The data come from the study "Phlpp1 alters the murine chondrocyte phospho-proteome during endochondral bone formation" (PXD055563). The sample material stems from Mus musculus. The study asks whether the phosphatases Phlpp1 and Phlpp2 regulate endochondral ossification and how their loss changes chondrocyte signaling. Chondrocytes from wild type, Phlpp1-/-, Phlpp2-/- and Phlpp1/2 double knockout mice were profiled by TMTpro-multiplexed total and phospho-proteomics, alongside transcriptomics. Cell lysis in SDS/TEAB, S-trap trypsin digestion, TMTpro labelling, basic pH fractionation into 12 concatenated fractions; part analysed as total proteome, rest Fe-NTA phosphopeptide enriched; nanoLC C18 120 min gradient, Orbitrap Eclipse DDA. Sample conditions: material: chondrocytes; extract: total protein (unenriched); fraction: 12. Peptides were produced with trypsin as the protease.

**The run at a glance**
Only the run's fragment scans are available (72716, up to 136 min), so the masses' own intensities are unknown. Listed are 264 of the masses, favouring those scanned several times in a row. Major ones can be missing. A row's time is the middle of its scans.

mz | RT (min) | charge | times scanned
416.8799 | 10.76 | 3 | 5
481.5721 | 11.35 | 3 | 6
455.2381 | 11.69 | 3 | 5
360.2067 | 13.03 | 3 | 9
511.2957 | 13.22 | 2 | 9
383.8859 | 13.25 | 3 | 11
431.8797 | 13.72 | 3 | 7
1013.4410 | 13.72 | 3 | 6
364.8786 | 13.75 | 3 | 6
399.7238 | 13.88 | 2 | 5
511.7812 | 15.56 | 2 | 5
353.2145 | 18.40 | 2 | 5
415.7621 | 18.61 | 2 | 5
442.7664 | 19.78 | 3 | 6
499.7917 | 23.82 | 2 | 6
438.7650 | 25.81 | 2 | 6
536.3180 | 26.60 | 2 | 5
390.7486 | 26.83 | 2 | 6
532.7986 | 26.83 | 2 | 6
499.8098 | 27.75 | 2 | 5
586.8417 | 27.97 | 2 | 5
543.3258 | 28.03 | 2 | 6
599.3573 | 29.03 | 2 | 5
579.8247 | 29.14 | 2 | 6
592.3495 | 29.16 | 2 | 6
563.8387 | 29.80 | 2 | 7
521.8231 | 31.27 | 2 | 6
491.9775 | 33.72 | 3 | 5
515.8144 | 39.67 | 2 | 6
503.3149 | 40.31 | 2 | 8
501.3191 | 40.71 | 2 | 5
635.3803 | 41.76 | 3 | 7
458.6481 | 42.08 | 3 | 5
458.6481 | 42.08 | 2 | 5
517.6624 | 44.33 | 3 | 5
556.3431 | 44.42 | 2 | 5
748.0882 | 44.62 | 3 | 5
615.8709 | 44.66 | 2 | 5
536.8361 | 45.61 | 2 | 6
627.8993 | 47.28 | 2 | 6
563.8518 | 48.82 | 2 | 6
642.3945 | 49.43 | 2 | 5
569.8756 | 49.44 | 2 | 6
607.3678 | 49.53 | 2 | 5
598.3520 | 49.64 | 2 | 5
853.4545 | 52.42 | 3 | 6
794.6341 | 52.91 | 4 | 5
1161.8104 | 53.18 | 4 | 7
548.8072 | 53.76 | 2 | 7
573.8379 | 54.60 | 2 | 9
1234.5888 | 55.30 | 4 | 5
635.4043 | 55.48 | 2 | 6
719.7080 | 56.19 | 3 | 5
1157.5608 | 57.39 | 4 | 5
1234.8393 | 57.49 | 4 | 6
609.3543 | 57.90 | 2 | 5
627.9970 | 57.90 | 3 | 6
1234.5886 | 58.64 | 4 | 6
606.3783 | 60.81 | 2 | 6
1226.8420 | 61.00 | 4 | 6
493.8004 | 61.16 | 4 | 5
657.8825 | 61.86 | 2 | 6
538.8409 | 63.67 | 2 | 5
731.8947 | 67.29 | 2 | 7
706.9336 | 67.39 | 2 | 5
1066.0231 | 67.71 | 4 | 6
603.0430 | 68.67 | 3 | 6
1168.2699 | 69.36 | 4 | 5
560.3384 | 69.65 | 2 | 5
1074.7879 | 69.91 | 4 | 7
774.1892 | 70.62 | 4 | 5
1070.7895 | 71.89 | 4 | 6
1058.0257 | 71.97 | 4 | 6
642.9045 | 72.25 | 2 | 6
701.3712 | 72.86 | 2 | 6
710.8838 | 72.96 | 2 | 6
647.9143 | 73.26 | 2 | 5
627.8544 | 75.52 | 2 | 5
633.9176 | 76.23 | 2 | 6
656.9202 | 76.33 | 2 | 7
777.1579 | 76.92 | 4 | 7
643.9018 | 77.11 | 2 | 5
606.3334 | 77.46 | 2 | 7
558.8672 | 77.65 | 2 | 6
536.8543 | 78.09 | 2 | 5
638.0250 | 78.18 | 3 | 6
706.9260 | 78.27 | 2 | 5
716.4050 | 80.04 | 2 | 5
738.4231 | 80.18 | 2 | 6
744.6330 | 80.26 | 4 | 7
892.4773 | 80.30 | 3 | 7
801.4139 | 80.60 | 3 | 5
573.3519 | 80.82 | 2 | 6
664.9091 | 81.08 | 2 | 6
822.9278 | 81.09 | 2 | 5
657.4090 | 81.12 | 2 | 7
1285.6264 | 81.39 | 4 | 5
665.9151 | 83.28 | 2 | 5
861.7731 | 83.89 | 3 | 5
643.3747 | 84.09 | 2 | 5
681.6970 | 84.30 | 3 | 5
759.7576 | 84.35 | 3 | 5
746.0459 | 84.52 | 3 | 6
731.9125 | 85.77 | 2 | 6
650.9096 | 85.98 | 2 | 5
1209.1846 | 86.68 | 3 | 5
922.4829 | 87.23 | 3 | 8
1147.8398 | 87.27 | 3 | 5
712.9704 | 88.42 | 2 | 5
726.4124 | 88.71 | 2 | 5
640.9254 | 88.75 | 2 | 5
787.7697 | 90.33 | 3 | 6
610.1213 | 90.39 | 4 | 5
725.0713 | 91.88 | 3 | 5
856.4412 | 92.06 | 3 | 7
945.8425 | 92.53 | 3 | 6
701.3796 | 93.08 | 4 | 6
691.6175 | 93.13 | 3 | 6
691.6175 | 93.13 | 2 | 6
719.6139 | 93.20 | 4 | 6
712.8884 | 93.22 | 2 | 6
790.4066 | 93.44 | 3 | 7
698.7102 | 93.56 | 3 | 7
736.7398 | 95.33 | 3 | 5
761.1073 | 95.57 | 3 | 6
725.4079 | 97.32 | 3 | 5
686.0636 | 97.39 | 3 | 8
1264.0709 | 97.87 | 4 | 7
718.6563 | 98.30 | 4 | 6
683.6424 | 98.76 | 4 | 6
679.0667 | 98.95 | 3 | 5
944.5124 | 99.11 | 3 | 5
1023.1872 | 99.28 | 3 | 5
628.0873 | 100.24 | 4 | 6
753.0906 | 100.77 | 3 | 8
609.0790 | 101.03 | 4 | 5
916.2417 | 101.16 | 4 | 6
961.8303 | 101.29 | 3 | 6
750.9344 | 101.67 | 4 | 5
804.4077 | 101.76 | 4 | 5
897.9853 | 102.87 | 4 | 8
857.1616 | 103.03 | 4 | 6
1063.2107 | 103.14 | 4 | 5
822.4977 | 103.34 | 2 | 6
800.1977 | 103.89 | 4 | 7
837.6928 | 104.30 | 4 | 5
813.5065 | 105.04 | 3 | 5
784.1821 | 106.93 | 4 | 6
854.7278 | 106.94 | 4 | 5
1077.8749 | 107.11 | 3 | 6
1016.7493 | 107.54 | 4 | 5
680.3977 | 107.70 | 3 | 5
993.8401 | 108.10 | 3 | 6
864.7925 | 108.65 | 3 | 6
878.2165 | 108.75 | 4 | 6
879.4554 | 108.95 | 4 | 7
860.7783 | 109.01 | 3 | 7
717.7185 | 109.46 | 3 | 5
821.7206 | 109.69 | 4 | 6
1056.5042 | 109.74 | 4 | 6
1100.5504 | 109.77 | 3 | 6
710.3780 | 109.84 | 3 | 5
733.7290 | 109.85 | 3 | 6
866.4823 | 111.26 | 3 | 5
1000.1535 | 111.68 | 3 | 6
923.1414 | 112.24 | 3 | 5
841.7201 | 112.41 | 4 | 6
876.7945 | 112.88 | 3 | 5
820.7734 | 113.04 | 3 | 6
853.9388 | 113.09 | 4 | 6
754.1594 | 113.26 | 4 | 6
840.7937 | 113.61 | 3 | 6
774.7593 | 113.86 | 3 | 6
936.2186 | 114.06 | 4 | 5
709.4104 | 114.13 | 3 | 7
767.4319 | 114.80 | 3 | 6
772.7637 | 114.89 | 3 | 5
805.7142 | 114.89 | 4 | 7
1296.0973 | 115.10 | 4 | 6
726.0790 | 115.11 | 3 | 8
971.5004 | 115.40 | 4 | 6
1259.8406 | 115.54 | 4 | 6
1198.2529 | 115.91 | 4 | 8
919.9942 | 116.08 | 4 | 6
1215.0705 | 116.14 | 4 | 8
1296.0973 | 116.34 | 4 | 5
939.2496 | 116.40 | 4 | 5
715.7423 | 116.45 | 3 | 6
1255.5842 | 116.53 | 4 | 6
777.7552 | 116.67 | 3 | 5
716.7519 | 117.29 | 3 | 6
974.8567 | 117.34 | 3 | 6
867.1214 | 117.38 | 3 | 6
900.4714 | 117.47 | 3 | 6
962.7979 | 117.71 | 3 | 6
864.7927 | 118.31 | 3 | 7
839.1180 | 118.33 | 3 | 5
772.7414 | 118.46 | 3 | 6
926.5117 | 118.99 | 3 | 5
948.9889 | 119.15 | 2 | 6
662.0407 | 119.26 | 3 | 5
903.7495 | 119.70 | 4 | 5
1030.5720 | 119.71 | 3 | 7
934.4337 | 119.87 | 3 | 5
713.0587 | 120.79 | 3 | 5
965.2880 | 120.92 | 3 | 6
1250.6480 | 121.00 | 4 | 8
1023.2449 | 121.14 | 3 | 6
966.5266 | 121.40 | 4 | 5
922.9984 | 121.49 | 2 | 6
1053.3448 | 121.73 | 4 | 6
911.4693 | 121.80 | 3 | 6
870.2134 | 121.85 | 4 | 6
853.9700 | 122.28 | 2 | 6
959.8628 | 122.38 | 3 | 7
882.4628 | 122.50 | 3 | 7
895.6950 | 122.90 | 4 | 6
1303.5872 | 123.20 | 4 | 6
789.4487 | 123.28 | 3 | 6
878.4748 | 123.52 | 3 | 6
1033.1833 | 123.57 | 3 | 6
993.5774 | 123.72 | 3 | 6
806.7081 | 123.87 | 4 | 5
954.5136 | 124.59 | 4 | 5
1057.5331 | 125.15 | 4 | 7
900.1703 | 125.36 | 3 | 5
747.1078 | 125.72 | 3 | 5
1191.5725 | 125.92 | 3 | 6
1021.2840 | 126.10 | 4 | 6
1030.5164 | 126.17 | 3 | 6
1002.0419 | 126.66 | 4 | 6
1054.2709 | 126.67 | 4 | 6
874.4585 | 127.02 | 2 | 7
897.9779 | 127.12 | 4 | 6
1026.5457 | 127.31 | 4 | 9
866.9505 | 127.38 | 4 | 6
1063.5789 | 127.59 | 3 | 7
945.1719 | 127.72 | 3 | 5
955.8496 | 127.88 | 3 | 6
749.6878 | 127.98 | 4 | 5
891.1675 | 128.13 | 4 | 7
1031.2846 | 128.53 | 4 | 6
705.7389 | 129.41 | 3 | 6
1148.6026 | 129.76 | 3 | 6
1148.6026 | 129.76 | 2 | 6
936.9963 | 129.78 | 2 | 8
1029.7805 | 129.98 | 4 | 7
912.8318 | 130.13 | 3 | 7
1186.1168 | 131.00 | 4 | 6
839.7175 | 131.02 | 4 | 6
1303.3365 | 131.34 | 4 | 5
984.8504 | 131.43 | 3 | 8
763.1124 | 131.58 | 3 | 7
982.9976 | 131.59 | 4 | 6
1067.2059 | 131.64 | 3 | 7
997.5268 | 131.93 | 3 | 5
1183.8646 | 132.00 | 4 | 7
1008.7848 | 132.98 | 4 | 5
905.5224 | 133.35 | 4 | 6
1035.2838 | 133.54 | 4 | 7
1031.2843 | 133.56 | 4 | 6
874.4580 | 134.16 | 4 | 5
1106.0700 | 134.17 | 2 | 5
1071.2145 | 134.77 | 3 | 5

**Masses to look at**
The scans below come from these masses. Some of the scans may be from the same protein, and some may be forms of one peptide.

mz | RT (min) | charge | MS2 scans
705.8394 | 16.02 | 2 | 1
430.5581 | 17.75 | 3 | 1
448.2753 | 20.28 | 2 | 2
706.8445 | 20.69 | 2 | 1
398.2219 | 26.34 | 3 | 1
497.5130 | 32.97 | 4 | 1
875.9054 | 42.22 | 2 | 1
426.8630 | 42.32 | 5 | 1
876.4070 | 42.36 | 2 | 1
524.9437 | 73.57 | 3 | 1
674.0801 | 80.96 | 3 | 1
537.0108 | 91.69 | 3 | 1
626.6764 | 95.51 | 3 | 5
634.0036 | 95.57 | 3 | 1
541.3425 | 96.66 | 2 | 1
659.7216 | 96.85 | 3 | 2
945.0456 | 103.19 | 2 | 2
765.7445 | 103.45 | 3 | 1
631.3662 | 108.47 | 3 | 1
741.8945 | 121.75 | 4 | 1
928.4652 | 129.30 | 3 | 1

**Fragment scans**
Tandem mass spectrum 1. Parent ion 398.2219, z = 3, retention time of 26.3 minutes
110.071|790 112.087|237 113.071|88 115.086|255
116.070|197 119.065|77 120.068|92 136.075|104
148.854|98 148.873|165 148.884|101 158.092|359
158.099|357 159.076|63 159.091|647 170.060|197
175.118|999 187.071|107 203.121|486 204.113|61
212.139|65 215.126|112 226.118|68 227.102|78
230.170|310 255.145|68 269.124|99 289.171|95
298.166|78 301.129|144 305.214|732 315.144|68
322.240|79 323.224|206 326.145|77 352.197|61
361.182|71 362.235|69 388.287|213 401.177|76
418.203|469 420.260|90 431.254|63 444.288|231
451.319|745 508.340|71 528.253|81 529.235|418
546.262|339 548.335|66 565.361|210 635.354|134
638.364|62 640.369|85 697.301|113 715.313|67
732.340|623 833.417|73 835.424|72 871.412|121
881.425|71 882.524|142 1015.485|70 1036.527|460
Peptide matches:
1) [TMTpro]-RWQGGER (confidence 99%)
From: Scaffold attachment factor B1 (Safb, D3YXK2)
Peak assignments:
| m/z | ion |
|---|---|
| 175.118 | y1 |
| 305.214 | tag ion |
| 159.091 | imm. W |
| 732.340 | y6 |
| 418.203 | y4 |
| 529.235 | y5-NH3 |
| 158.092 | y1-NH3 |
| 546.262 | y5 |
| 112.087 | imm. R-NH3 |
| 528.253 | y5-H2O |
| 401.177 | y4-NH3 |
| 361.182 | y3 |
| 715.313 | y6-NH3 |

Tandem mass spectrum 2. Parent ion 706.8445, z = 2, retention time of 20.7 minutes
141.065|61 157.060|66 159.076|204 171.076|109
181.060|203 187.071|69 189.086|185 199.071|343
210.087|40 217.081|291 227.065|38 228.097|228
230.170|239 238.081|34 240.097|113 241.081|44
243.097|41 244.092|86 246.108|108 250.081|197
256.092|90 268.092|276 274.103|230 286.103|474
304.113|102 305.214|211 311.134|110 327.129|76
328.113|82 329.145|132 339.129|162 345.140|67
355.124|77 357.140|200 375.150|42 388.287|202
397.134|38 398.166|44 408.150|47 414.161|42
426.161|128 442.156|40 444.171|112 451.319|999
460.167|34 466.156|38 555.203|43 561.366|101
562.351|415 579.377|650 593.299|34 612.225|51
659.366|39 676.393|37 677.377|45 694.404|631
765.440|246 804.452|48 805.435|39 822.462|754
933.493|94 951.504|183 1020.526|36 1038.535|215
Peptide matches:
1) ESSASEGADQK[TMTpro] (confidence 99%)
From: Scaffold attachment factor B1 (Safb, D3YXK2) (or a close relative)
Peak assignments:
| m/z | ion |
|---|---|
| 451.319 | y1 |
| 822.462 | y5 |
| 579.377 | y2 |
| 694.404 | y3 |
| 286.103 | b3-H2O |
| 562.351 | y2-NH3 |
| 199.071 | b2-H2O |
| 217.081 | b2 |
| 765.440 | y4 |
| 274.103 | int(SEG) |
| 228.097 | int(SSA-H2O) |
| 1038.535 | y7 |
| 305.214 | tag ion |
| 159.076 | int(SA) |
| 357.140 | b4-H2O |
| 189.086 | a2 |
| 951.504 | y6 |
| 444.171 | b5-H2O |
| 246.108 | int(SSA) |
| 304.113 | b3 |
| 561.366 | y2-H2O |
| 933.493 | y6-H2O |
| 256.092 | int(SEG-H2O) |
| 244.092 | int(DQ) |
| 187.071 | int(EG) |
| 345.140 | int(ASEG) |
| 141.065 | int(SA-H2O) |
| 804.452 | y5-H2O |
| 677.377 | y3-NH3 |
| 375.150 | b4 |
| 805.435 | y5-NH3 |
| 676.393 | y3-H2O |
| 1020.526 | y7-H2O |

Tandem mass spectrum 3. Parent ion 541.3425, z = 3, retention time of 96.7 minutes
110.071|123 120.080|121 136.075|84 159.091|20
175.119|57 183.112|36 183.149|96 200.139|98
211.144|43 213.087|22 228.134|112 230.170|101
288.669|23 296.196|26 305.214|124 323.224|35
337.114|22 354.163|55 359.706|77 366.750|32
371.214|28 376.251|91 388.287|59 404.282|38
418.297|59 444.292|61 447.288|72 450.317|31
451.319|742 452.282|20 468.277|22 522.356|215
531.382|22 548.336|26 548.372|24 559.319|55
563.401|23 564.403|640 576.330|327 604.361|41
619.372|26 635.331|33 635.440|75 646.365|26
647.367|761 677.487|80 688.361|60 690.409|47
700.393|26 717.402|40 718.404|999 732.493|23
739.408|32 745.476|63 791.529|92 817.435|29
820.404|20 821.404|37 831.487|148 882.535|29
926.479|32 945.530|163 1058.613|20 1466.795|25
Peptide matches:
1) [TMTpro]-AAEAAINILK[TMTpro] (confidence 99%)
From: Interferon-inducible double-stranded RNA-dependent protein kinase activator A (Prkra, Q9WTX2)
Peak assignments:
| m/z | ion |
|---|---|
| 718.404 | b5 |
| 647.367 | b4 |
| 451.319 | y1 |
| 564.403 | y2 |
| 576.330 | b3 |
| 945.530 | b7 |
| 831.487 | b6 |
| 305.214 | tag ion |
| 228.134 | int(IN) |
| 200.139 | int(IN-CO) |
| 791.529 | y4 |
| 376.251 | b1 |
| 677.487 | y3 |
| 447.288 | b2 |
| 444.292 | y5-NH3++ |
| 690.409 | a5 |
| 548.336 | a3 |
| 700.393 | b5-H2O |
| 619.372 | a4 |
| 1058.613 | b8 |

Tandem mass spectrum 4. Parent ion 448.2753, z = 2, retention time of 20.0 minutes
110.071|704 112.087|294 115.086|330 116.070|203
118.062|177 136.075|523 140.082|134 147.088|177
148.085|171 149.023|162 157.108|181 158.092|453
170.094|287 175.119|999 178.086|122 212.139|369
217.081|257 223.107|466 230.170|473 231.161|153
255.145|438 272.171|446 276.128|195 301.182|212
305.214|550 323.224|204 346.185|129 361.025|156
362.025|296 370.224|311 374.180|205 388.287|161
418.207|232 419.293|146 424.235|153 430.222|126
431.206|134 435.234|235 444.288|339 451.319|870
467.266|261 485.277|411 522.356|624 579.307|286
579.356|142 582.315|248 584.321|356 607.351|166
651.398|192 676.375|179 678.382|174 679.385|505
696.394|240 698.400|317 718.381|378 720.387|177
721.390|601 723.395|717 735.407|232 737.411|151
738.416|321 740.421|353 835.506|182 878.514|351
Peptide matches: no confident match

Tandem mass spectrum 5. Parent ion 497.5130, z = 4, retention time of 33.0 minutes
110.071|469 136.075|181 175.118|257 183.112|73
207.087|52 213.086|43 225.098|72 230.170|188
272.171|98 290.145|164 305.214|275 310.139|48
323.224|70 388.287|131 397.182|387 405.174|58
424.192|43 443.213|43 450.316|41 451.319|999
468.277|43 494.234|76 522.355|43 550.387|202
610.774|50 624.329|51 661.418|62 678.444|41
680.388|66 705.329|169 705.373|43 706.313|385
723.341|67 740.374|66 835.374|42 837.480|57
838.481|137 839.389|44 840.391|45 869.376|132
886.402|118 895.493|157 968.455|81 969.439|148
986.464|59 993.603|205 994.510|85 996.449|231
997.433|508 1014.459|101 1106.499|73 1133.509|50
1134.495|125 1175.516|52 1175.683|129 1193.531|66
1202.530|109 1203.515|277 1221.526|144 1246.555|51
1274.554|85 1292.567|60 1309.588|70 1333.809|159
Peptide matches:
1) QERPPDYQHSAQVK[TMTpro] (confidence 90%)
From: Extended synaptotagmin-2 (Esyt2, Q3TZZ7)
Peak assignments:
| m/z | ion |
|---|---|
| 451.319 | y1 |
| 997.433 | b8-NH3 |
| 110.071 | imm. H |
| 397.182 | b3-NH3 |
| 706.313 | b6-NH3 |
| 305.214 | tag ion |
| 996.449 | b8-H2O |
| 550.387 | y2 |
| 136.075 | imm. Y |
| 705.329 | b6-H2O |
| 1221.526 | b10-NH3 |
| 869.376 | b7-NH3 |
| 1134.495 | b9-NH3 |
| 886.402 | b7 |
| 1014.459 | b8 |
| 494.234 | b4-NH3 |
| 225.098 | int(HS) |
| 1309.588 | b11 |
| 723.341 | b6 |
| 661.418 | y3-NH3 |
| 1292.567 | b11-NH3 |
| 986.464 | a8 |
| 207.087 | int(HS-H2O) |
| 1133.509 | b9-H2O |
| 610.774 | b10-H2O++ |
| 310.139 | int(PPD) |
| 424.192 | int(QHSA) |
| 213.086 | int(PD) |
| 678.444 | y3 |

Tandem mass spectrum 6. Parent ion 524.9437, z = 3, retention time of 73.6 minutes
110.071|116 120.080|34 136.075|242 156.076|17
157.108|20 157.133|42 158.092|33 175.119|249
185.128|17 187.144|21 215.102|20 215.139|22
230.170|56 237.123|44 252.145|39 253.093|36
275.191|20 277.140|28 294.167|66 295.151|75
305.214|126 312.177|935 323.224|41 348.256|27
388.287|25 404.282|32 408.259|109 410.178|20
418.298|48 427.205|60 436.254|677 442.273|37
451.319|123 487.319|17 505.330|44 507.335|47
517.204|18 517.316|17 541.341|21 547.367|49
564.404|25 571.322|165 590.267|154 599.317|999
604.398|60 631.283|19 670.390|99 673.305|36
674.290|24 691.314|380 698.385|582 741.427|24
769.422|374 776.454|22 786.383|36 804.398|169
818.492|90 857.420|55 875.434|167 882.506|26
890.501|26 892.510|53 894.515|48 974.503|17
Peptide matches:
1) [TMTpro]-MYVALTYDHR (confidence 99%)
From: Dihydrolipoyllysine-residue succinyltransferase component of 2-oxoglutarate dehydrogenase complex, mitochondrial (Dlst, Q9D2G2)
Peak assignments:
| m/z | ion |
|---|---|
| 599.317 | b2 |
| 312.177 | y2 |
| 436.254 | b1 |
| 698.385 | b3 |
| 691.314 | y5 |
| 769.422 | b4 |
| 175.119 | y1 |
| 136.075 | imm. Y |
| 804.398 | y6 |
| 875.434 | y7 |
| 571.322 | a2 |
| 590.267 | y4 |
| 305.214 | tag ion |
| 110.071 | imm. H |
| 408.259 | a1 |
| 670.390 | a3 |
| 295.151 | y2-NH3 |
| 294.167 | y2-H2O |
| 427.205 | y3 |
| 857.420 | y7-H2O |
| 157.133 | int(AL-CO) |
| 673.305 | y5-H2O |
| 786.383 | y6-H2O |
| 253.093 | int(DH) |
| 158.092 | y1-NH3 |
| 882.506 | b5 |
| 674.290 | y5-NH3 |
| 741.427 | a4 |
| 215.139 | int(LT) |
| 187.144 | int(LT-CO) |
| 410.178 | y3-NH3 |
| 157.108 | y1-H2O |
| 517.204 | int(TYDH) |
| 974.503 | y8 |
| 185.128 | int(AL) |

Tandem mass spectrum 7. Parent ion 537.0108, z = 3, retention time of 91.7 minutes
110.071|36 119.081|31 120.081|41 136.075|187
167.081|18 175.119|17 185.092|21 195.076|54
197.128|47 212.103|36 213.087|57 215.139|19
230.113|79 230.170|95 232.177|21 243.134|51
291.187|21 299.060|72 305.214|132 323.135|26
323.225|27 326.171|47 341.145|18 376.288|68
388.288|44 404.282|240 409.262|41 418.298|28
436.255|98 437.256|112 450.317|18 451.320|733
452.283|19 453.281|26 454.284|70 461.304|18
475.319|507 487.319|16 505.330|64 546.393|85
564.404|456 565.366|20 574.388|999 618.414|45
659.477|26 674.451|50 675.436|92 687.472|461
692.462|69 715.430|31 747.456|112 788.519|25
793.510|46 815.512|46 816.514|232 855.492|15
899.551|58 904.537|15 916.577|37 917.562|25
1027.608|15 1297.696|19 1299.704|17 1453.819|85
Peptide matches:
1) [TMTpro]-VAVLETQLK[TMTpro] (confidence 99%)
From: KN motif and ankyrin repeat domain-containing protein 2 (Kank2, Q8BX02)
Peak assignments:
| m/z | ion |
|---|---|
| 574.388 | b3 |
| 451.320 | y1 |
| 475.319 | b2 |
| 687.472 | b4 |
| 564.404 | y2 |
| 404.282 | b1 |
| 816.514 | b5 |
| 305.214 | tag ion |
| 675.436 | y3-NH3 |
| 546.393 | a3 |
| 230.113 | int(TQ) |
| 692.462 | y3 |
| 376.288 | a1 |
| 899.551 | b6-H2O |
| 243.134 | int(LE) |
| 674.451 | y3-H2O |
| 793.510 | y4 |
| 212.103 | int(TQ-H2O) |
| 659.477 | a4 |
| 917.562 | b6 |
| 788.519 | a5 |
| 215.139 | int(LE-CO) |
| 904.537 | y5-H2O |
| 1027.608 | b7-H2O |

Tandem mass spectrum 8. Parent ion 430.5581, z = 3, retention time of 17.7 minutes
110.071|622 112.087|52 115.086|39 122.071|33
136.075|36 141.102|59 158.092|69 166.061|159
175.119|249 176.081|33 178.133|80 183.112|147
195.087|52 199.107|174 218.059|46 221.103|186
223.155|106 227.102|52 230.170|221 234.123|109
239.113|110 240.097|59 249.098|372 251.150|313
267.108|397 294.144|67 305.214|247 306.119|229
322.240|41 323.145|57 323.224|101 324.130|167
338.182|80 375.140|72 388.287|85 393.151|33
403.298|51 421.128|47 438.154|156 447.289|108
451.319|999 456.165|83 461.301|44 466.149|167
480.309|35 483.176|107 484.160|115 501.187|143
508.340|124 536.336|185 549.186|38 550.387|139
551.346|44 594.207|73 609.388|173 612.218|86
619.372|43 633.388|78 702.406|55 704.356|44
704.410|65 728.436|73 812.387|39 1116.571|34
Peptide matches:
1) EHGC[Carbamidomethyl]QQVK[TMTpro] (confidence 99%)
From: Protein-glutamine gamma-glutamyltransferase 2 (Tgm2, P21981)
Peak assignments:
| m/z | ion |
|---|---|
| 451.319 | y1 |
| 110.071 | imm. H |
| 267.108 | b2 |
| 249.098 | b2-H2O |
| 305.214 | tag ion |
| 306.119 | b3-H2O |
| 466.149 | b4-H2O |
| 324.130 | b3 |
| 550.387 | y2 |
| 484.160 | b4 |
| 239.113 | a2 |
| 483.176 | int(HGC[Carbamidomethyl]Q) |
| 612.218 | b5 |
| 456.165 | a4 |
| 594.207 | b5-H2O |
| 195.087 | int(HG) |
| 218.059 | int(GC[Carbamidomethyl]) |

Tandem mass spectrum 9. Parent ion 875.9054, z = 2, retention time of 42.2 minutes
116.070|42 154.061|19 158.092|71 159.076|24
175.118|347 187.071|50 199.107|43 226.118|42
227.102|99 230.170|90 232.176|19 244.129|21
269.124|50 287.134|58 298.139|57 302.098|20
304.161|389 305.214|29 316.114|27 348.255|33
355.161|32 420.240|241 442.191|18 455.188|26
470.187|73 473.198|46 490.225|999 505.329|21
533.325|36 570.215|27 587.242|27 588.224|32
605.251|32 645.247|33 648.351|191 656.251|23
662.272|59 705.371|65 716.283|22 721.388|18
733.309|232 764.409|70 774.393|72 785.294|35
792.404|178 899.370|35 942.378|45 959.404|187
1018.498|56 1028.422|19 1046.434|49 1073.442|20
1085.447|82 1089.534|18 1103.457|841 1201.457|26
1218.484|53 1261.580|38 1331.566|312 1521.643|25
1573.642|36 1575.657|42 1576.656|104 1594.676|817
Peptide matches:
1) [TMTpro]-DLDGSPEAGDGEER (confidence 99%)
From: Box C/D snoRNA protein 1 (Znhit6, Q3UFB2)
Peak assignments:
| m/z | ion |
|---|---|
| 490.225 | y4 |
| 1103.457 | y11 |
| 304.161 | y2 |
| 175.118 | y1 |
| 1331.566 | y13 |
| 420.240 | b1 |
| 733.309 | y7 |
| 648.351 | b3 |
| 959.404 | y9 |
| 792.404 | b5 |
| 227.102 | int(PE) |
| 1085.447 | y11-H2O |
| 470.187 | int(PEAGD) |
| 774.393 | b5-H2O |
| 158.092 | y1-NH3 |
| 764.409 | a5 |
| 705.371 | b4 |
| 662.272 | y6 |
| 287.134 | y2-NH3 |
| 298.139 | int(PEA) |
| 1018.498 | b7 |
| 1218.484 | y12 |
| 187.071 | int(GE) |
| 1046.434 | y10 |
| 473.198 | y4-NH3 |
| 942.378 | y9-NH3 |
| 199.107 | int(PE-CO) |
| 1261.580 | b10 |
| 533.325 | b2 |
| 645.247 | y6-NH3 |
| 605.251 | y5 |
| 588.224 | y5-NH3 |
| 355.161 | int(PEAG) |
| 305.214 | tag ion |
| 587.242 | y5-H2O |
| 316.114 | int(GEE) |
| 1201.457 | y12-NH3 |
| 159.076 | int(GE-CO) |
| 716.283 | y7-NH3 |
| 505.329 | a2 |
| 302.098 | int(DGE) |
| 1028.422 | y10-H2O |
| 1089.534 | b8 |

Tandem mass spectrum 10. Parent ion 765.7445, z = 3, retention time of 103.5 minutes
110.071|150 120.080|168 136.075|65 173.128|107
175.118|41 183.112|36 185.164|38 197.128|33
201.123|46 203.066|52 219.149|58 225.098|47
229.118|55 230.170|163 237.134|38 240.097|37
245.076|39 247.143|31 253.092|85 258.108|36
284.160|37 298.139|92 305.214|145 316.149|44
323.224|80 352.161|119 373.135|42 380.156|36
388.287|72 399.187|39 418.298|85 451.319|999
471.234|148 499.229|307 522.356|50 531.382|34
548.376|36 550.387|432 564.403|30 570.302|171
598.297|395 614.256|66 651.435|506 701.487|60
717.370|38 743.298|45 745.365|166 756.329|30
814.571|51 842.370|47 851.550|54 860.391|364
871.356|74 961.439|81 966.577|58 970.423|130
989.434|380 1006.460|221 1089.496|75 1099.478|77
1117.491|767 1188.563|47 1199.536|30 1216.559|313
Peptide matches:
1) FVDHVFDEQVIDSLTVK[TMTpro] (confidence 99%)
From: Dolichyl-diphosphooligosaccharide--protein glycosyltransferase subunit 1 (Rpn1, Q91YQ5)
Peak assignments:
| m/z | ion |
|---|---|
| 451.319 | y1 |
| 1117.491 | b9 |
| 651.435 | y3 |
| 550.387 | y2 |
| 598.297 | b5 |
| 989.434 | b8 |
| 860.391 | b7 |
| 1216.559 | b10 |
| 499.229 | b4 |
| 570.302 | a5 |
| 120.080 | imm. F |
| 745.365 | b6 |
| 110.071 | imm. H |
| 471.234 | a4 |
| 305.214 | tag ion |
| 352.161 | int(VDH) |
| 173.128 | int(SL-CO) |
| 298.139 | int(IDS-H2O) |
| 253.092 | int(DH) |
| 961.439 | a8 |
| 1099.478 | b9-H2O |
| 1089.496 | a9 |
| 966.577 | y6 |
| 219.149 | a2 |
| 229.118 | int(ID) |
| 851.550 | y5 |
| 203.066 | int(DS) |
| 225.098 | int(DH-CO) |
| 1188.563 | a10 |
| 201.123 | int(SL) |
| 316.149 | int(IDS) |
| 373.135 | int(DEQ) |
| 245.076 | int(DE) |
| 717.370 | a6 |
| 237.134 | int(HV) |
| 240.097 | int(EQ-H2O) |
| 258.108 | int(EQ) |
| 183.112 | int(SL-H2O) |
| 247.143 | b2 |
| 1199.536 | b10-NH3 |

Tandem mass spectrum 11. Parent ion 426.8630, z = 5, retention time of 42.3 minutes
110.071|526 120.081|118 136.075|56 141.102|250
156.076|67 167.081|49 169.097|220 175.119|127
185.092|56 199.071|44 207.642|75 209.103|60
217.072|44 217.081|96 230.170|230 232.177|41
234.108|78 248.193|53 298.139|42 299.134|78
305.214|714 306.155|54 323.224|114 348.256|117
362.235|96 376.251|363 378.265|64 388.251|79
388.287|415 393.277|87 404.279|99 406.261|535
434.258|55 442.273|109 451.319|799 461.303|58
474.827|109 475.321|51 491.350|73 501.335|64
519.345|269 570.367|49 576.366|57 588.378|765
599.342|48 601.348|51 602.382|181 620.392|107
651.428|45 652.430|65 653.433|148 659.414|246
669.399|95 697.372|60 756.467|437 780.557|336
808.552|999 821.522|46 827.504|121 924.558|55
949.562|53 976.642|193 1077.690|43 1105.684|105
Peptide matches:
1) [TMTpro]-AK[TMTpro]PAETPAPAHK[TMTpro] (confidence 99%)
From: Dihydrolipoyllysine-residue succinyltransferase component of 2-oxoglutarate dehydrogenase complex, mitochondrial (Dlst, Q9D2G2)
Peak assignments:
| m/z | ion |
|---|---|
| 808.552 | b2 |
| 451.319 | y1 |
| 588.378 | y2 |
| 305.214 | tag ion |
| 110.071 | imm. H |
| 756.467 | y4 |
| 376.251 | b1 |
| 780.557 | a2 |
| 141.102 | int(PA-CO) |
| 659.414 | y3 |
| 169.097 | int(PA) |
| 976.642 | b4 |
| 827.504 | y5 |
| 348.256 | a1 |
| 1105.684 | b5 |
| 209.103 | int(AH) |
| 924.558 | y6 |
| 306.155 | int(PAH) |
| 570.367 | y2-H2O |
| 1077.690 | a5 |
| 298.139 | int(PAE) |

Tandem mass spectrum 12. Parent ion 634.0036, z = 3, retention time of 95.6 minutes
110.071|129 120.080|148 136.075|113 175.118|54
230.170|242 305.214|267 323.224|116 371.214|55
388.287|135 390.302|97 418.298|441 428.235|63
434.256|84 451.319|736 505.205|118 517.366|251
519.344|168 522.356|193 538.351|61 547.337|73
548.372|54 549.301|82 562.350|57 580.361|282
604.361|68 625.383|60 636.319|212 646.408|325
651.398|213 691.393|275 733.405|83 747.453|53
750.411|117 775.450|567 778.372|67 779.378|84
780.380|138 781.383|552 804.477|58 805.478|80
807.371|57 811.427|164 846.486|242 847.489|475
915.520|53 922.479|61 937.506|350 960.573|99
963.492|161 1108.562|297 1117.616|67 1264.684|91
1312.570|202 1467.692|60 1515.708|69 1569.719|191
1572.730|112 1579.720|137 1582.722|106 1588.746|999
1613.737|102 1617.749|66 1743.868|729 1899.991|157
Peptide matches:
1) [TMTpro]-ESGIQGSNGADEK[TMTpro] (confidence 50%)
2) [TMTpro]-SEDVLDYGPFK[TMTpro], carrying a sodium ion in place of a proton (+21.982 Da) at an undetermined site (confidence 5%)
3) something unlisted (confidence 45%)
Peak assignments (best match):
| m/z | ion |
|---|---|
| 451.319 | y1 |
| 580.361 | y2 |
| 691.393 | b4 |
| 305.214 | tag ion |
| 1899.991 | p |
| 434.256 | b1 |
| 562.350 | y2-H2O |

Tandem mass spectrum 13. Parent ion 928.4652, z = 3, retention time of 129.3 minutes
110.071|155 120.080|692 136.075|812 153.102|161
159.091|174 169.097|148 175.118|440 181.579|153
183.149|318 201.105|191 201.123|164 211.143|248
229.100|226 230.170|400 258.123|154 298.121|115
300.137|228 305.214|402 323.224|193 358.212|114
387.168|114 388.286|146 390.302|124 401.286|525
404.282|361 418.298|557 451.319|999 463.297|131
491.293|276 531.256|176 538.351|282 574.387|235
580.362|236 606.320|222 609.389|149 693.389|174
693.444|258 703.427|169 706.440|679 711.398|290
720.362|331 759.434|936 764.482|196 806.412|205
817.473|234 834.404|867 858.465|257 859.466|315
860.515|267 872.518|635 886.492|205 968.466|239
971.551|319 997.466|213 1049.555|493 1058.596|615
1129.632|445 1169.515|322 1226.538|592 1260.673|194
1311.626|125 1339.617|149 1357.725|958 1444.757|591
Peptide matches:
1) [TMTpro]-WDNNYGDGISPMAWIGSVDILR (confidence 99%)
From: Protein-glutamine gamma-glutamyltransferase 2 (Tgm2, P21981)
Peak assignments:
| m/z | ion |
|---|---|
| 1357.725 | y12 |
| 759.434 | y7 |
| 834.404 | b4 |
| 136.075 | imm. Y |
| 872.518 | y8 |
| 1058.596 | y9 |
| 1226.538 | b8 |
| 1444.757 | y13 |
| 401.286 | y3 |
| 1129.632 | y10 |
| 175.118 | y1 |
| 305.214 | tag ion |
| 720.362 | b3 |
| 1169.515 | b7 |
| 491.293 | b1 |
| 300.137 | int(PMA) |
| 229.100 | int(PM) |
| 606.320 | b2 |
| 997.466 | b5 |
| 806.412 | a4 |
| 1260.673 | y11 |
| 201.105 | int(PM-CO) |
| 159.091 | imm. W |
| 201.123 | int(IS) |
| 258.123 | int(AW) |
| 1339.617 | b9 |
| 463.297 | a1 |
| 1311.626 | a9 |
| 387.168 | int(SPMA) |
Looks chimeric with: [TMTpro]-VYGSFLVNPEPGYNVSLLYDLENLPASK[TMTpro]/4 at m/z 927.50, with y1 451.319, y2 538.351, y3 609.389, y4 706.440, b4 711.398, b5 858.465, b6 971.551

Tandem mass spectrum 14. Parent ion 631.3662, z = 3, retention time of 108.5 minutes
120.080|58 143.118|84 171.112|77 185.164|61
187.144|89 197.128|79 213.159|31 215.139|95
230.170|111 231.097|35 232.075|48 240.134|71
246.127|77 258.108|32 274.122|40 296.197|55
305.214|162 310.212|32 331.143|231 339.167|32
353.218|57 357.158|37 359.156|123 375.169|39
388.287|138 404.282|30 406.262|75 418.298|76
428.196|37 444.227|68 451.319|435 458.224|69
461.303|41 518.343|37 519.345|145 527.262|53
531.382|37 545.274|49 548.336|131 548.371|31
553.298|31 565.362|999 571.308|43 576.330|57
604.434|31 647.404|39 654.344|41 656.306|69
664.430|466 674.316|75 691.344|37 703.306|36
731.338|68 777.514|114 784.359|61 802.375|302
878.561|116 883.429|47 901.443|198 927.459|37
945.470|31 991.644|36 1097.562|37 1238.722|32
Peptide matches:
1) VAC[Carbamidomethyl]ITEQVLTLVNK[TMTpro] (confidence 99%)
From: Dolichyl-diphosphooligosaccharide--protein glycosyltransferase subunit 1 (Rpn1, Q91YQ5)
Peak assignments:
| m/z | ion |
|---|---|
| 565.362 | y2 |
| 664.430 | y3 |
| 451.319 | y1 |
| 802.375 | b7 |
| 331.143 | b3 |
| 901.443 | b8 |
| 305.214 | tag ion |
| 548.336 | y2-NH3 |
| 359.156 | int(TEQ) |
| 878.561 | y5 |
| 777.514 | y4 |
| 215.139 | int(IT) |
| 187.144 | int(IT-CO) |
| 143.118 | a2 |
| 197.128 | int(IT-H2O) |
| 171.112 | b2 |
| 246.127 | int(C[Carbamidomethyl]I-CO) |
| 674.316 | b6 |
| 458.224 | int(TEQV) |
| 656.306 | b6-H2O |
| 444.227 | b4 |
| 784.359 | b7-H2O |
| 185.164 | int(VL-CO) |
| 527.262 | b5-H2O |
| 545.274 | b5 |
| 232.075 | int(AC[Carbamidomethyl]) |
| 883.429 | b8-H2O |
| 274.122 | int(C[Carbamidomethyl]I) |
| 375.169 | int(C[Carbamidomethyl]IT) |
| 647.404 | y3-NH3 |
| 357.158 | int(C[Carbamidomethyl]IT-H2O) |
| 1097.562 | b10-H2O |
| 991.644 | y6 |
| 231.097 | int(TE) |
| 258.108 | int(EQ) |
| 213.159 | int(VL) |

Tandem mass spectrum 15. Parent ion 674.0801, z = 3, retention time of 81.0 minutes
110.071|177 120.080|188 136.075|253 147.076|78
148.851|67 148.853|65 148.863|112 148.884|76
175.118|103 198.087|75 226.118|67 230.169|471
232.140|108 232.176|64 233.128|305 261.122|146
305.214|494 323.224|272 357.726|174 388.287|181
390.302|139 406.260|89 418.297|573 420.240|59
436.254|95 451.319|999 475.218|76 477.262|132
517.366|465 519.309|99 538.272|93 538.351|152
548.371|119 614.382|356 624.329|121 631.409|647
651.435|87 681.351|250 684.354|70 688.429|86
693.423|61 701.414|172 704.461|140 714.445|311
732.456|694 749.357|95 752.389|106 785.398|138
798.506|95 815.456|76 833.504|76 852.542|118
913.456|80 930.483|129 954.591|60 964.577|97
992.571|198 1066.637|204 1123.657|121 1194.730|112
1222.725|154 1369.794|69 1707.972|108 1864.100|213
Peptide matches:
1) [TMTpro]-K[TMTpro]DVDGVFLSK[TMTpro] (confidence 98%)
Peak assignments:
| m/z | ion |
|---|---|
| 451.319 | y1 |
| 305.214 | tag ion |
| 1066.637 | b4 |
| 120.080 | imm. F |
| 1222.725 | b6 |
| 538.351 | y2 |
| 1123.657 | b5 |
| 852.542 | b2 |
| 1194.730 | a6 |
| 798.506 | y4 |
| 651.435 | y3 |
| 1369.794 | b7 |
| 954.591 | y6 |

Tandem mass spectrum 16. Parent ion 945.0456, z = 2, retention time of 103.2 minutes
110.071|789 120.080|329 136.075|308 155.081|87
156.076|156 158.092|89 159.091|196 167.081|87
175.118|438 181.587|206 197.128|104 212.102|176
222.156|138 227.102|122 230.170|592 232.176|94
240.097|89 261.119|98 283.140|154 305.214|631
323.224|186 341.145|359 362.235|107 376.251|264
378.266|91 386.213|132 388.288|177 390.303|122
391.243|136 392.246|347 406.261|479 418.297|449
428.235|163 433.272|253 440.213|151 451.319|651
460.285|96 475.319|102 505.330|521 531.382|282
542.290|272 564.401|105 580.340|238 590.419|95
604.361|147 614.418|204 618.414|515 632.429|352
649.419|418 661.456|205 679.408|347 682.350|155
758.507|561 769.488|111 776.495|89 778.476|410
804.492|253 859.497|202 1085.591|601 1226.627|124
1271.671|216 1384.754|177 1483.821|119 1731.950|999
Peptide matches:
1) [TMTpro]-TVLWPENVSVSVVR (confidence 99%)
From: Interleukin-4 receptor subunit alpha (Il4r, P16382)
Peak assignments:
| m/z | ion |
|---|---|
| 305.214 | tag ion |
| 1085.591 | y10 |
| 505.330 | b2 |
| 618.414 | b3 |
| 406.261 | b1 |
| 175.118 | y1 |
| 341.145 | int(PEN) |
| 804.492 | b4 |
| 1271.671 | y11 |
| 859.497 | y8 |
| 159.091 | imm. W |
| 1384.754 | y12 |
| 440.213 | int(PENV) |
| 1483.821 | y13 |
| 460.285 | y4 |
| 590.419 | a3 |
| 378.266 | a1 |
| 776.495 | a4 |
| 158.092 | y1-NH3 |

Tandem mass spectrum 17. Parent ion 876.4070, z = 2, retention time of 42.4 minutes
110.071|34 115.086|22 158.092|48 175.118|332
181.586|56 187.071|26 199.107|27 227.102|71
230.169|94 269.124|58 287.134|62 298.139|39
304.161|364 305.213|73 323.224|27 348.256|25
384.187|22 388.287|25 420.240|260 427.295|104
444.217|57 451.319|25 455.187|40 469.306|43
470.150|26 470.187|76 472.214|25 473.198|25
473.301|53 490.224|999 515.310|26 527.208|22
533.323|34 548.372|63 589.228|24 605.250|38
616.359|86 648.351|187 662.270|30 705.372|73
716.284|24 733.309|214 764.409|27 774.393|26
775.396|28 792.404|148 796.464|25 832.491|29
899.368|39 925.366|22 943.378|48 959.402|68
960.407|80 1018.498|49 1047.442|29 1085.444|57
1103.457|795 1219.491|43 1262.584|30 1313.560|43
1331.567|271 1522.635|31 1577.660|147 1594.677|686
Peptide matches:
1) [TMTpro]-DLDGSPEAGDGEER isolated at M+1 (confidence 99%)
From: Box C/D snoRNA protein 1 (Znhit6, Q3UFB2)
Peak assignments:
| m/z | ion |
|---|---|
| 490.224 | y4 |
| 1103.457 | y11 |
| 304.161 | y2 |
| 175.118 | y1 |
| 1331.567 | y13 |
| 420.240 | b1 |
| 733.309 | y7 |
| 648.351 | b3 |
| 792.404 | b5 |
| 960.407 | y9 M+1 |
| 470.187 | int(PEAGD) |
| 705.372 | b4 |
| 305.213 | tag ion |
| 227.102 | int(PE) |
| 959.402 | y9 |
| 287.134 | y2-NH3 |
| 1085.444 | y11-H2O |
| 1018.498 | b7 |
| 158.092 | y1-NH3 |
| 1313.560 | y13-H2O |
| 298.139 | int(PEA) |
| 605.250 | y5 |
| 533.323 | b2 |
| 662.270 | y6 |
| 775.396 | b5-H2O M+1 |
| 764.409 | a5 |
| 199.107 | int(PE-CO) |
| 774.393 | b5-H2O |
| 187.071 | int(GE) |
| 515.310 | b2-H2O |
| 472.214 | y4-H2O |
| 473.198 | y4-NH3 |
| 716.284 | y7-NH3 |
| 527.208 | int(PEAGDG) |

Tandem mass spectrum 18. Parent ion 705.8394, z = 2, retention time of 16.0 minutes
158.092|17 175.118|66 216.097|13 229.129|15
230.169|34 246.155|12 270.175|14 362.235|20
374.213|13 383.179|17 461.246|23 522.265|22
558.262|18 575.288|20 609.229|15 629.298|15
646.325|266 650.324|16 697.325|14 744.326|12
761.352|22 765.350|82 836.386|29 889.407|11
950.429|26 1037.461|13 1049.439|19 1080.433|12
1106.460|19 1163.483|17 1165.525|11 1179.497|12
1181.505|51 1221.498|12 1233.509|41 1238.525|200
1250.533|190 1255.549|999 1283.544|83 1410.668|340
Peptide matches:
1) [TMTpro]-GC[Carbamidomethyl]QDANSQAR (confidence 99%)
From: Serine/threonine-protein kinase ATR (Atr, Q9JKK8)
Peak assignments:
| m/z | ion |
|---|---|
| 1410.668 | p |
| 646.325 | y6 |
| 765.350 | b4 |
| 175.118 | y1 |
| 836.386 | b5 |
| 950.429 | b6 |
| 461.246 | y4 |
| 761.352 | y7 |
| 522.265 | b2 |
| 362.235 | b1 |
| 575.288 | y5 |
| 1049.439 | y9 |
| 558.262 | y5-NH3 |
| 158.092 | y1-NH3 |
| 650.324 | b3 |
| 629.298 | y6-NH3 |
| 229.129 | y2-NH3 |
| 697.325 | p-NH3++ |
| 374.213 | y3 |
| 1037.461 | b7 |
| 246.155 | y2 |
| 744.326 | y7-NH3 |
| 889.407 | y8 |
| 1165.525 | b8 |

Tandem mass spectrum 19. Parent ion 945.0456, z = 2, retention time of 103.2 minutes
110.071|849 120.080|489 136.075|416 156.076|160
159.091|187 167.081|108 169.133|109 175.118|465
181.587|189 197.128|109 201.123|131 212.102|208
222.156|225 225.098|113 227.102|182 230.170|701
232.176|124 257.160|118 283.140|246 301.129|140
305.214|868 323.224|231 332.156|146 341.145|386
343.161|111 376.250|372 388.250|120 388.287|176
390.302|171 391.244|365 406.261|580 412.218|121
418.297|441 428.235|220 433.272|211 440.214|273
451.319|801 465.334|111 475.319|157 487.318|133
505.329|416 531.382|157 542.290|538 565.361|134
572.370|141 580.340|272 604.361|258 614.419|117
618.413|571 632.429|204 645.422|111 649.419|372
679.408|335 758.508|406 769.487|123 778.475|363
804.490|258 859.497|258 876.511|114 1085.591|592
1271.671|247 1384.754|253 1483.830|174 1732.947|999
Same precursor as scan 16 and at about the same time. Shared peaks include that scan's b3, b4, y1, y8, y10, y11, y12 and y13.
Peptide matches:
1) [TMTpro]-TVLWPENVSVSVVR (confidence 90%)
From: Interleukin-4 receptor subunit alpha (Il4r, P16382)
Peak assignments:
| m/z | ion |
|---|---|
| 305.214 | tag ion |
| 1085.591 | y10 |
| 406.261 | b1 |
| 618.413 | b3 |
| 175.118 | y1 |
| 505.329 | b2 |
| 341.145 | int(PEN) |
| 440.214 | int(PENV) |
| 804.490 | b4 |
| 859.497 | y8 |
| 1384.754 | y12 |
| 1271.671 | y11 |
| 159.091 | imm. W |
| 1483.830 | y13 |
| 487.318 | b2-H2O |
| 257.160 | y2-NH3 |
| 343.161 | int(ENV) |

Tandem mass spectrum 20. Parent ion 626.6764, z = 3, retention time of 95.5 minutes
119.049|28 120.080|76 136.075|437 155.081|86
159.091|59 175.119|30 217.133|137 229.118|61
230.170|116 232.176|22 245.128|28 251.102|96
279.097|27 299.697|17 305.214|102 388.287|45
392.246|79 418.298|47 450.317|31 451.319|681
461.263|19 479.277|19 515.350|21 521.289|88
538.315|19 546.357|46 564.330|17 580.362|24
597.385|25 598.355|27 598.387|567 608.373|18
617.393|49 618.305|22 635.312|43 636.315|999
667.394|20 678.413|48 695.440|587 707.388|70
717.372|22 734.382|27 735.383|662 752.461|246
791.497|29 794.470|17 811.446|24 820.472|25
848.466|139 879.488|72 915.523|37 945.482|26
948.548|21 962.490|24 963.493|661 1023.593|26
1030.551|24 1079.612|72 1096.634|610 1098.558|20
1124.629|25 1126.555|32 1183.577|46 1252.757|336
Peptide matches:
1) [TMTpro]-SEDVLDYGPFK[TMTpro] (confidence 99%)
From: Dolichyl-diphosphooligosaccharide--protein glycosyltransferase subunit 1 (Rpn1, Q91YQ5)
Peak assignments:
| m/z | ion |
|---|---|
| 636.315 | b3 |
| 451.319 | y1 |
| 735.383 | b4 |
| 963.493 | b6 |
| 695.440 | y3 |
| 598.387 | y2 |
| 136.075 | imm. Y |
| 752.461 | y4 |
| 848.466 | b5 |
| 217.133 | int(PF-CO) |
| 305.214 | tag ion |
| 251.102 | int(DY-CO) |
| 521.289 | b2 |
| 155.081 | int(GP) |
| 392.246 | b1 |
| 120.080 | imm. F |
| 707.388 | a4 |
| 229.118 | int(LD) |
| 678.413 | y3-NH3 |
| 1183.577 | b8 |
| 915.523 | y5 |
| 1126.555 | b7 |
| 245.128 | int(PF) |
| 279.097 | int(DY) |
| 945.482 | b6-H2O |
| 820.472 | a5 |
| 1030.551 | y6 |
| 618.305 | b3-H2O |
| 717.372 | b4-H2O |
| 1098.558 | a7 |
| 299.697 | y2++ |

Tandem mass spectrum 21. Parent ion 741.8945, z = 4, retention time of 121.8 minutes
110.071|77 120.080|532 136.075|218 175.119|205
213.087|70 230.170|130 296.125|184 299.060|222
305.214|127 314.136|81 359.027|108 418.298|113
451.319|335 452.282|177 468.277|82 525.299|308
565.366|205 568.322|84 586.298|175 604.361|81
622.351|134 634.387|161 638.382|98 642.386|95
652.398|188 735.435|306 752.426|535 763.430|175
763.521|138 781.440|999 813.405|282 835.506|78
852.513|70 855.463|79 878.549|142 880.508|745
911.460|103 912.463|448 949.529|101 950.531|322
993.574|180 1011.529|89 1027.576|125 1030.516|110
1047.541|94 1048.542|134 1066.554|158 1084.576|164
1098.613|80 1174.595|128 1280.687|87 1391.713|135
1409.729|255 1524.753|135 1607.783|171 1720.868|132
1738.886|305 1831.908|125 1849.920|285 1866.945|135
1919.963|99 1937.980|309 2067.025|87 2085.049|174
Peptide matches:
1) [TMTpro]-FLSEVFAQLTDEATDDDK[TMTpro]RR (confidence 99%)
From: Serine/threonine-protein phosphatase 4 regulatory subunit 3B (Ppp4r3b, Q922R5)
Peak assignments:
| m/z | ion |
|---|---|
| 781.440 | b4 |
| 880.508 | b5 |
| 120.080 | imm. F |
| 1937.980 | y14 |
| 1738.886 | y12 |
| 1849.920 | y13-NH3 |
| 813.405 | y11++ |
| 1409.729 | y9 |
| 565.366 | b2 |
| 175.119 | y1 |
| 652.398 | b3 |
| 993.574 | y5 |
| 452.282 | b1 |
| 763.430 | b4-H2O |
| 2085.049 | y15 |
| 1607.783 | y11-H2O |
| 634.387 | b3-H2O |
| 878.549 | y4 |
| 763.521 | y3 |
| 1391.713 | y9-H2O |
| 1524.753 | y10 |
| 1866.945 | y13 |
| 1720.868 | y12-H2O |
| 305.214 | tag ion |
| 1027.576 | b6 |
| 1919.963 | y14-H2O |
| 1280.687 | y8 |
| 2067.025 | y15-H2O |
| 1098.613 | b7 |
| 852.513 | a5 |
Looks chimeric with: [TMTpro]-YGPIVDVYVPLDFYTR/3 at m/z 741.07, with b2 525.299, y4 586.298, b3 622.351, b4 735.435, y7 911.460, b6 949.529

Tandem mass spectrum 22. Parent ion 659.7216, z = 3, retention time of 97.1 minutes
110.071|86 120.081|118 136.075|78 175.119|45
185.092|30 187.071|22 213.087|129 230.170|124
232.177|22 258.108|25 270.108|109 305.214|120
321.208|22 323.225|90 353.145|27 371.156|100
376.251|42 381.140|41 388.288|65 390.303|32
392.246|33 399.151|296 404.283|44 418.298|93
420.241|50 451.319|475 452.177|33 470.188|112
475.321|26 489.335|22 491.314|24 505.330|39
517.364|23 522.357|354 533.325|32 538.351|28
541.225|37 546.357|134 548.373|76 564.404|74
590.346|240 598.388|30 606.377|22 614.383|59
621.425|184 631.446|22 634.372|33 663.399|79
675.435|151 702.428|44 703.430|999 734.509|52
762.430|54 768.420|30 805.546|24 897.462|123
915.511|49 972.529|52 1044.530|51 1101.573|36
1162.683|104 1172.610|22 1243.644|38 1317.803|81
Peptide matches:
1) [TMTpro]-DLGIPDGEAALVAK[TMTpro] (confidence 99%)
From: KN motif and ankyrin repeat domain-containing protein 2 (Kank2, Q8BX02)
Peak assignments:
| m/z | ion |
|---|---|
| 703.430 | b4 |
| 451.319 | y1 |
| 522.357 | y2 |
| 399.151 | int(PDGE) |
| 590.346 | b3 |
| 621.425 | y3 |
| 675.435 | a4 |
| 213.087 | int(PD) |
| 305.214 | tag ion |
| 470.188 | int(PDGEA) |
| 270.108 | int(PDG) |
| 972.529 | b7 |
| 734.509 | y4 |
| 420.241 | b1 |
| 915.511 | b6 |
| 505.330 | a2 |
| 1243.644 | b10 |
| 541.225 | int(PDGEAA) |
| 1101.573 | b8 |
| 392.246 | a1 |
| 533.325 | b2 |
| 185.092 | int(PD-CO) |
| 258.108 | int(GEA) |
| 805.546 | y5 |
| 187.071 | int(GE) |
| 1172.610 | b9 |

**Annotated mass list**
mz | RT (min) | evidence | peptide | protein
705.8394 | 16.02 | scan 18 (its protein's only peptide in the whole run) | [TMTpro]-GC[Carbamidomethyl]QDANSQAR | Atr (rests on one peptide)
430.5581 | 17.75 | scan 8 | EHGC[Carbamidomethyl]QQVK[TMTpro] | Tgm2
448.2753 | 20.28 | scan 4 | unknown | -
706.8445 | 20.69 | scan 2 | ESSASEGADQK[TMTpro] | Safb (or a close relative)
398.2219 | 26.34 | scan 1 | [TMTpro]-RWQGGER | Safb
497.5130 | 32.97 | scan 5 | QERPPDYQHSAQVK[TMTpro] | Esyt2
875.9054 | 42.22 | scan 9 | [TMTpro]-DLDGSPEAGDGEER | Znhit6
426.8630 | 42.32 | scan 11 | [TMTpro]-AK[TMTpro]PAETPAPAHK[TMTpro] | Dlst
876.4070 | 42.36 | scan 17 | [TMTpro]-DLDGSPEAGDGEER isolated at M+1 | Znhit6
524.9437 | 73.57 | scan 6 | [TMTpro]-MYVALTYDHR | Dlst
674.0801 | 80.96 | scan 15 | [TMTpro]-K[TMTpro]DVDGVFLSK[TMTpro] | -
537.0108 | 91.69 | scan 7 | [TMTpro]-VAVLETQLK[TMTpro] | Kank2
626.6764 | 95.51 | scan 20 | [TMTpro]-SEDVLDYGPFK[TMTpro] | Rpn1
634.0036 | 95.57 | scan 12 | [TMTpro]-ESGIQGSNGADEK[TMTpro] (uncertain) | -
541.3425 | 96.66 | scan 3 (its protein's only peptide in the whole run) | [TMTpro]-AAEAAINILK[TMTpro] | Prkra (rests on one peptide)
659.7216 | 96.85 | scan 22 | [TMTpro]-DLGIPDGEAALVAK[TMTpro] | Kank2
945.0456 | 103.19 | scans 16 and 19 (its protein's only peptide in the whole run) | [TMTpro]-TVLWPENVSVSVVR | Il4r (rests on one peptide)
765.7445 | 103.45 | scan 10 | FVDHVFDEQVIDSLTVK[TMTpro] | Rpn1
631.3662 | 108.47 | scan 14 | VAC[Carbamidomethyl]ITEQVLTLVNK[TMTpro] | Rpn1
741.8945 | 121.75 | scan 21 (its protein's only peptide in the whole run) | [TMTpro]-FLSEVFAQLTDEATDDDK[TMTpro]RR | Ppp4r3b (rests on one peptide)
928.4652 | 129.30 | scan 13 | [TMTpro]-WDNNYGDGISPMAWIGSVDILR | Tgm2

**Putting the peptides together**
- Scans 1 and 2: 2 peptides of Scaffold attachment factor B1 (Safb, D3YXK2). These scans cover residues 393-403 and 870-876 of its 937 residues. 1 of the peptides could also come from a close relative.
- Scans 6 and 11: 2 peptides of Dihydrolipoyllysine-residue succinyltransferase component of 2-oxoglutarate dehydrogenase complex, mitochondrial (Dlst, Q9D2G2). These scans cover residues 154-165 and 417-426 of its 454 residues.
- Scans 7 and 22: 2 peptides of KN motif and ankyrin repeat domain-containing protein 2 (Kank2, Q8BX02). These scans cover residues 277-299 of its 843 residues.
- Scans 8 and 13: 2 peptides of Protein-glutamine gamma-glutamyltransferase 2 (Tgm2, P21981). These scans cover residues 241-262 and 266-273 of its 686 residues.
- Scans 10, 14 and 20: 3 peptides of Dolichyl-diphosphooligosaccharide--protein glycosyltransferase subunit 1 (Rpn1, Q91YQ5). These scans cover residues 195-205, 356-372 and 476-489 of its 608 residues.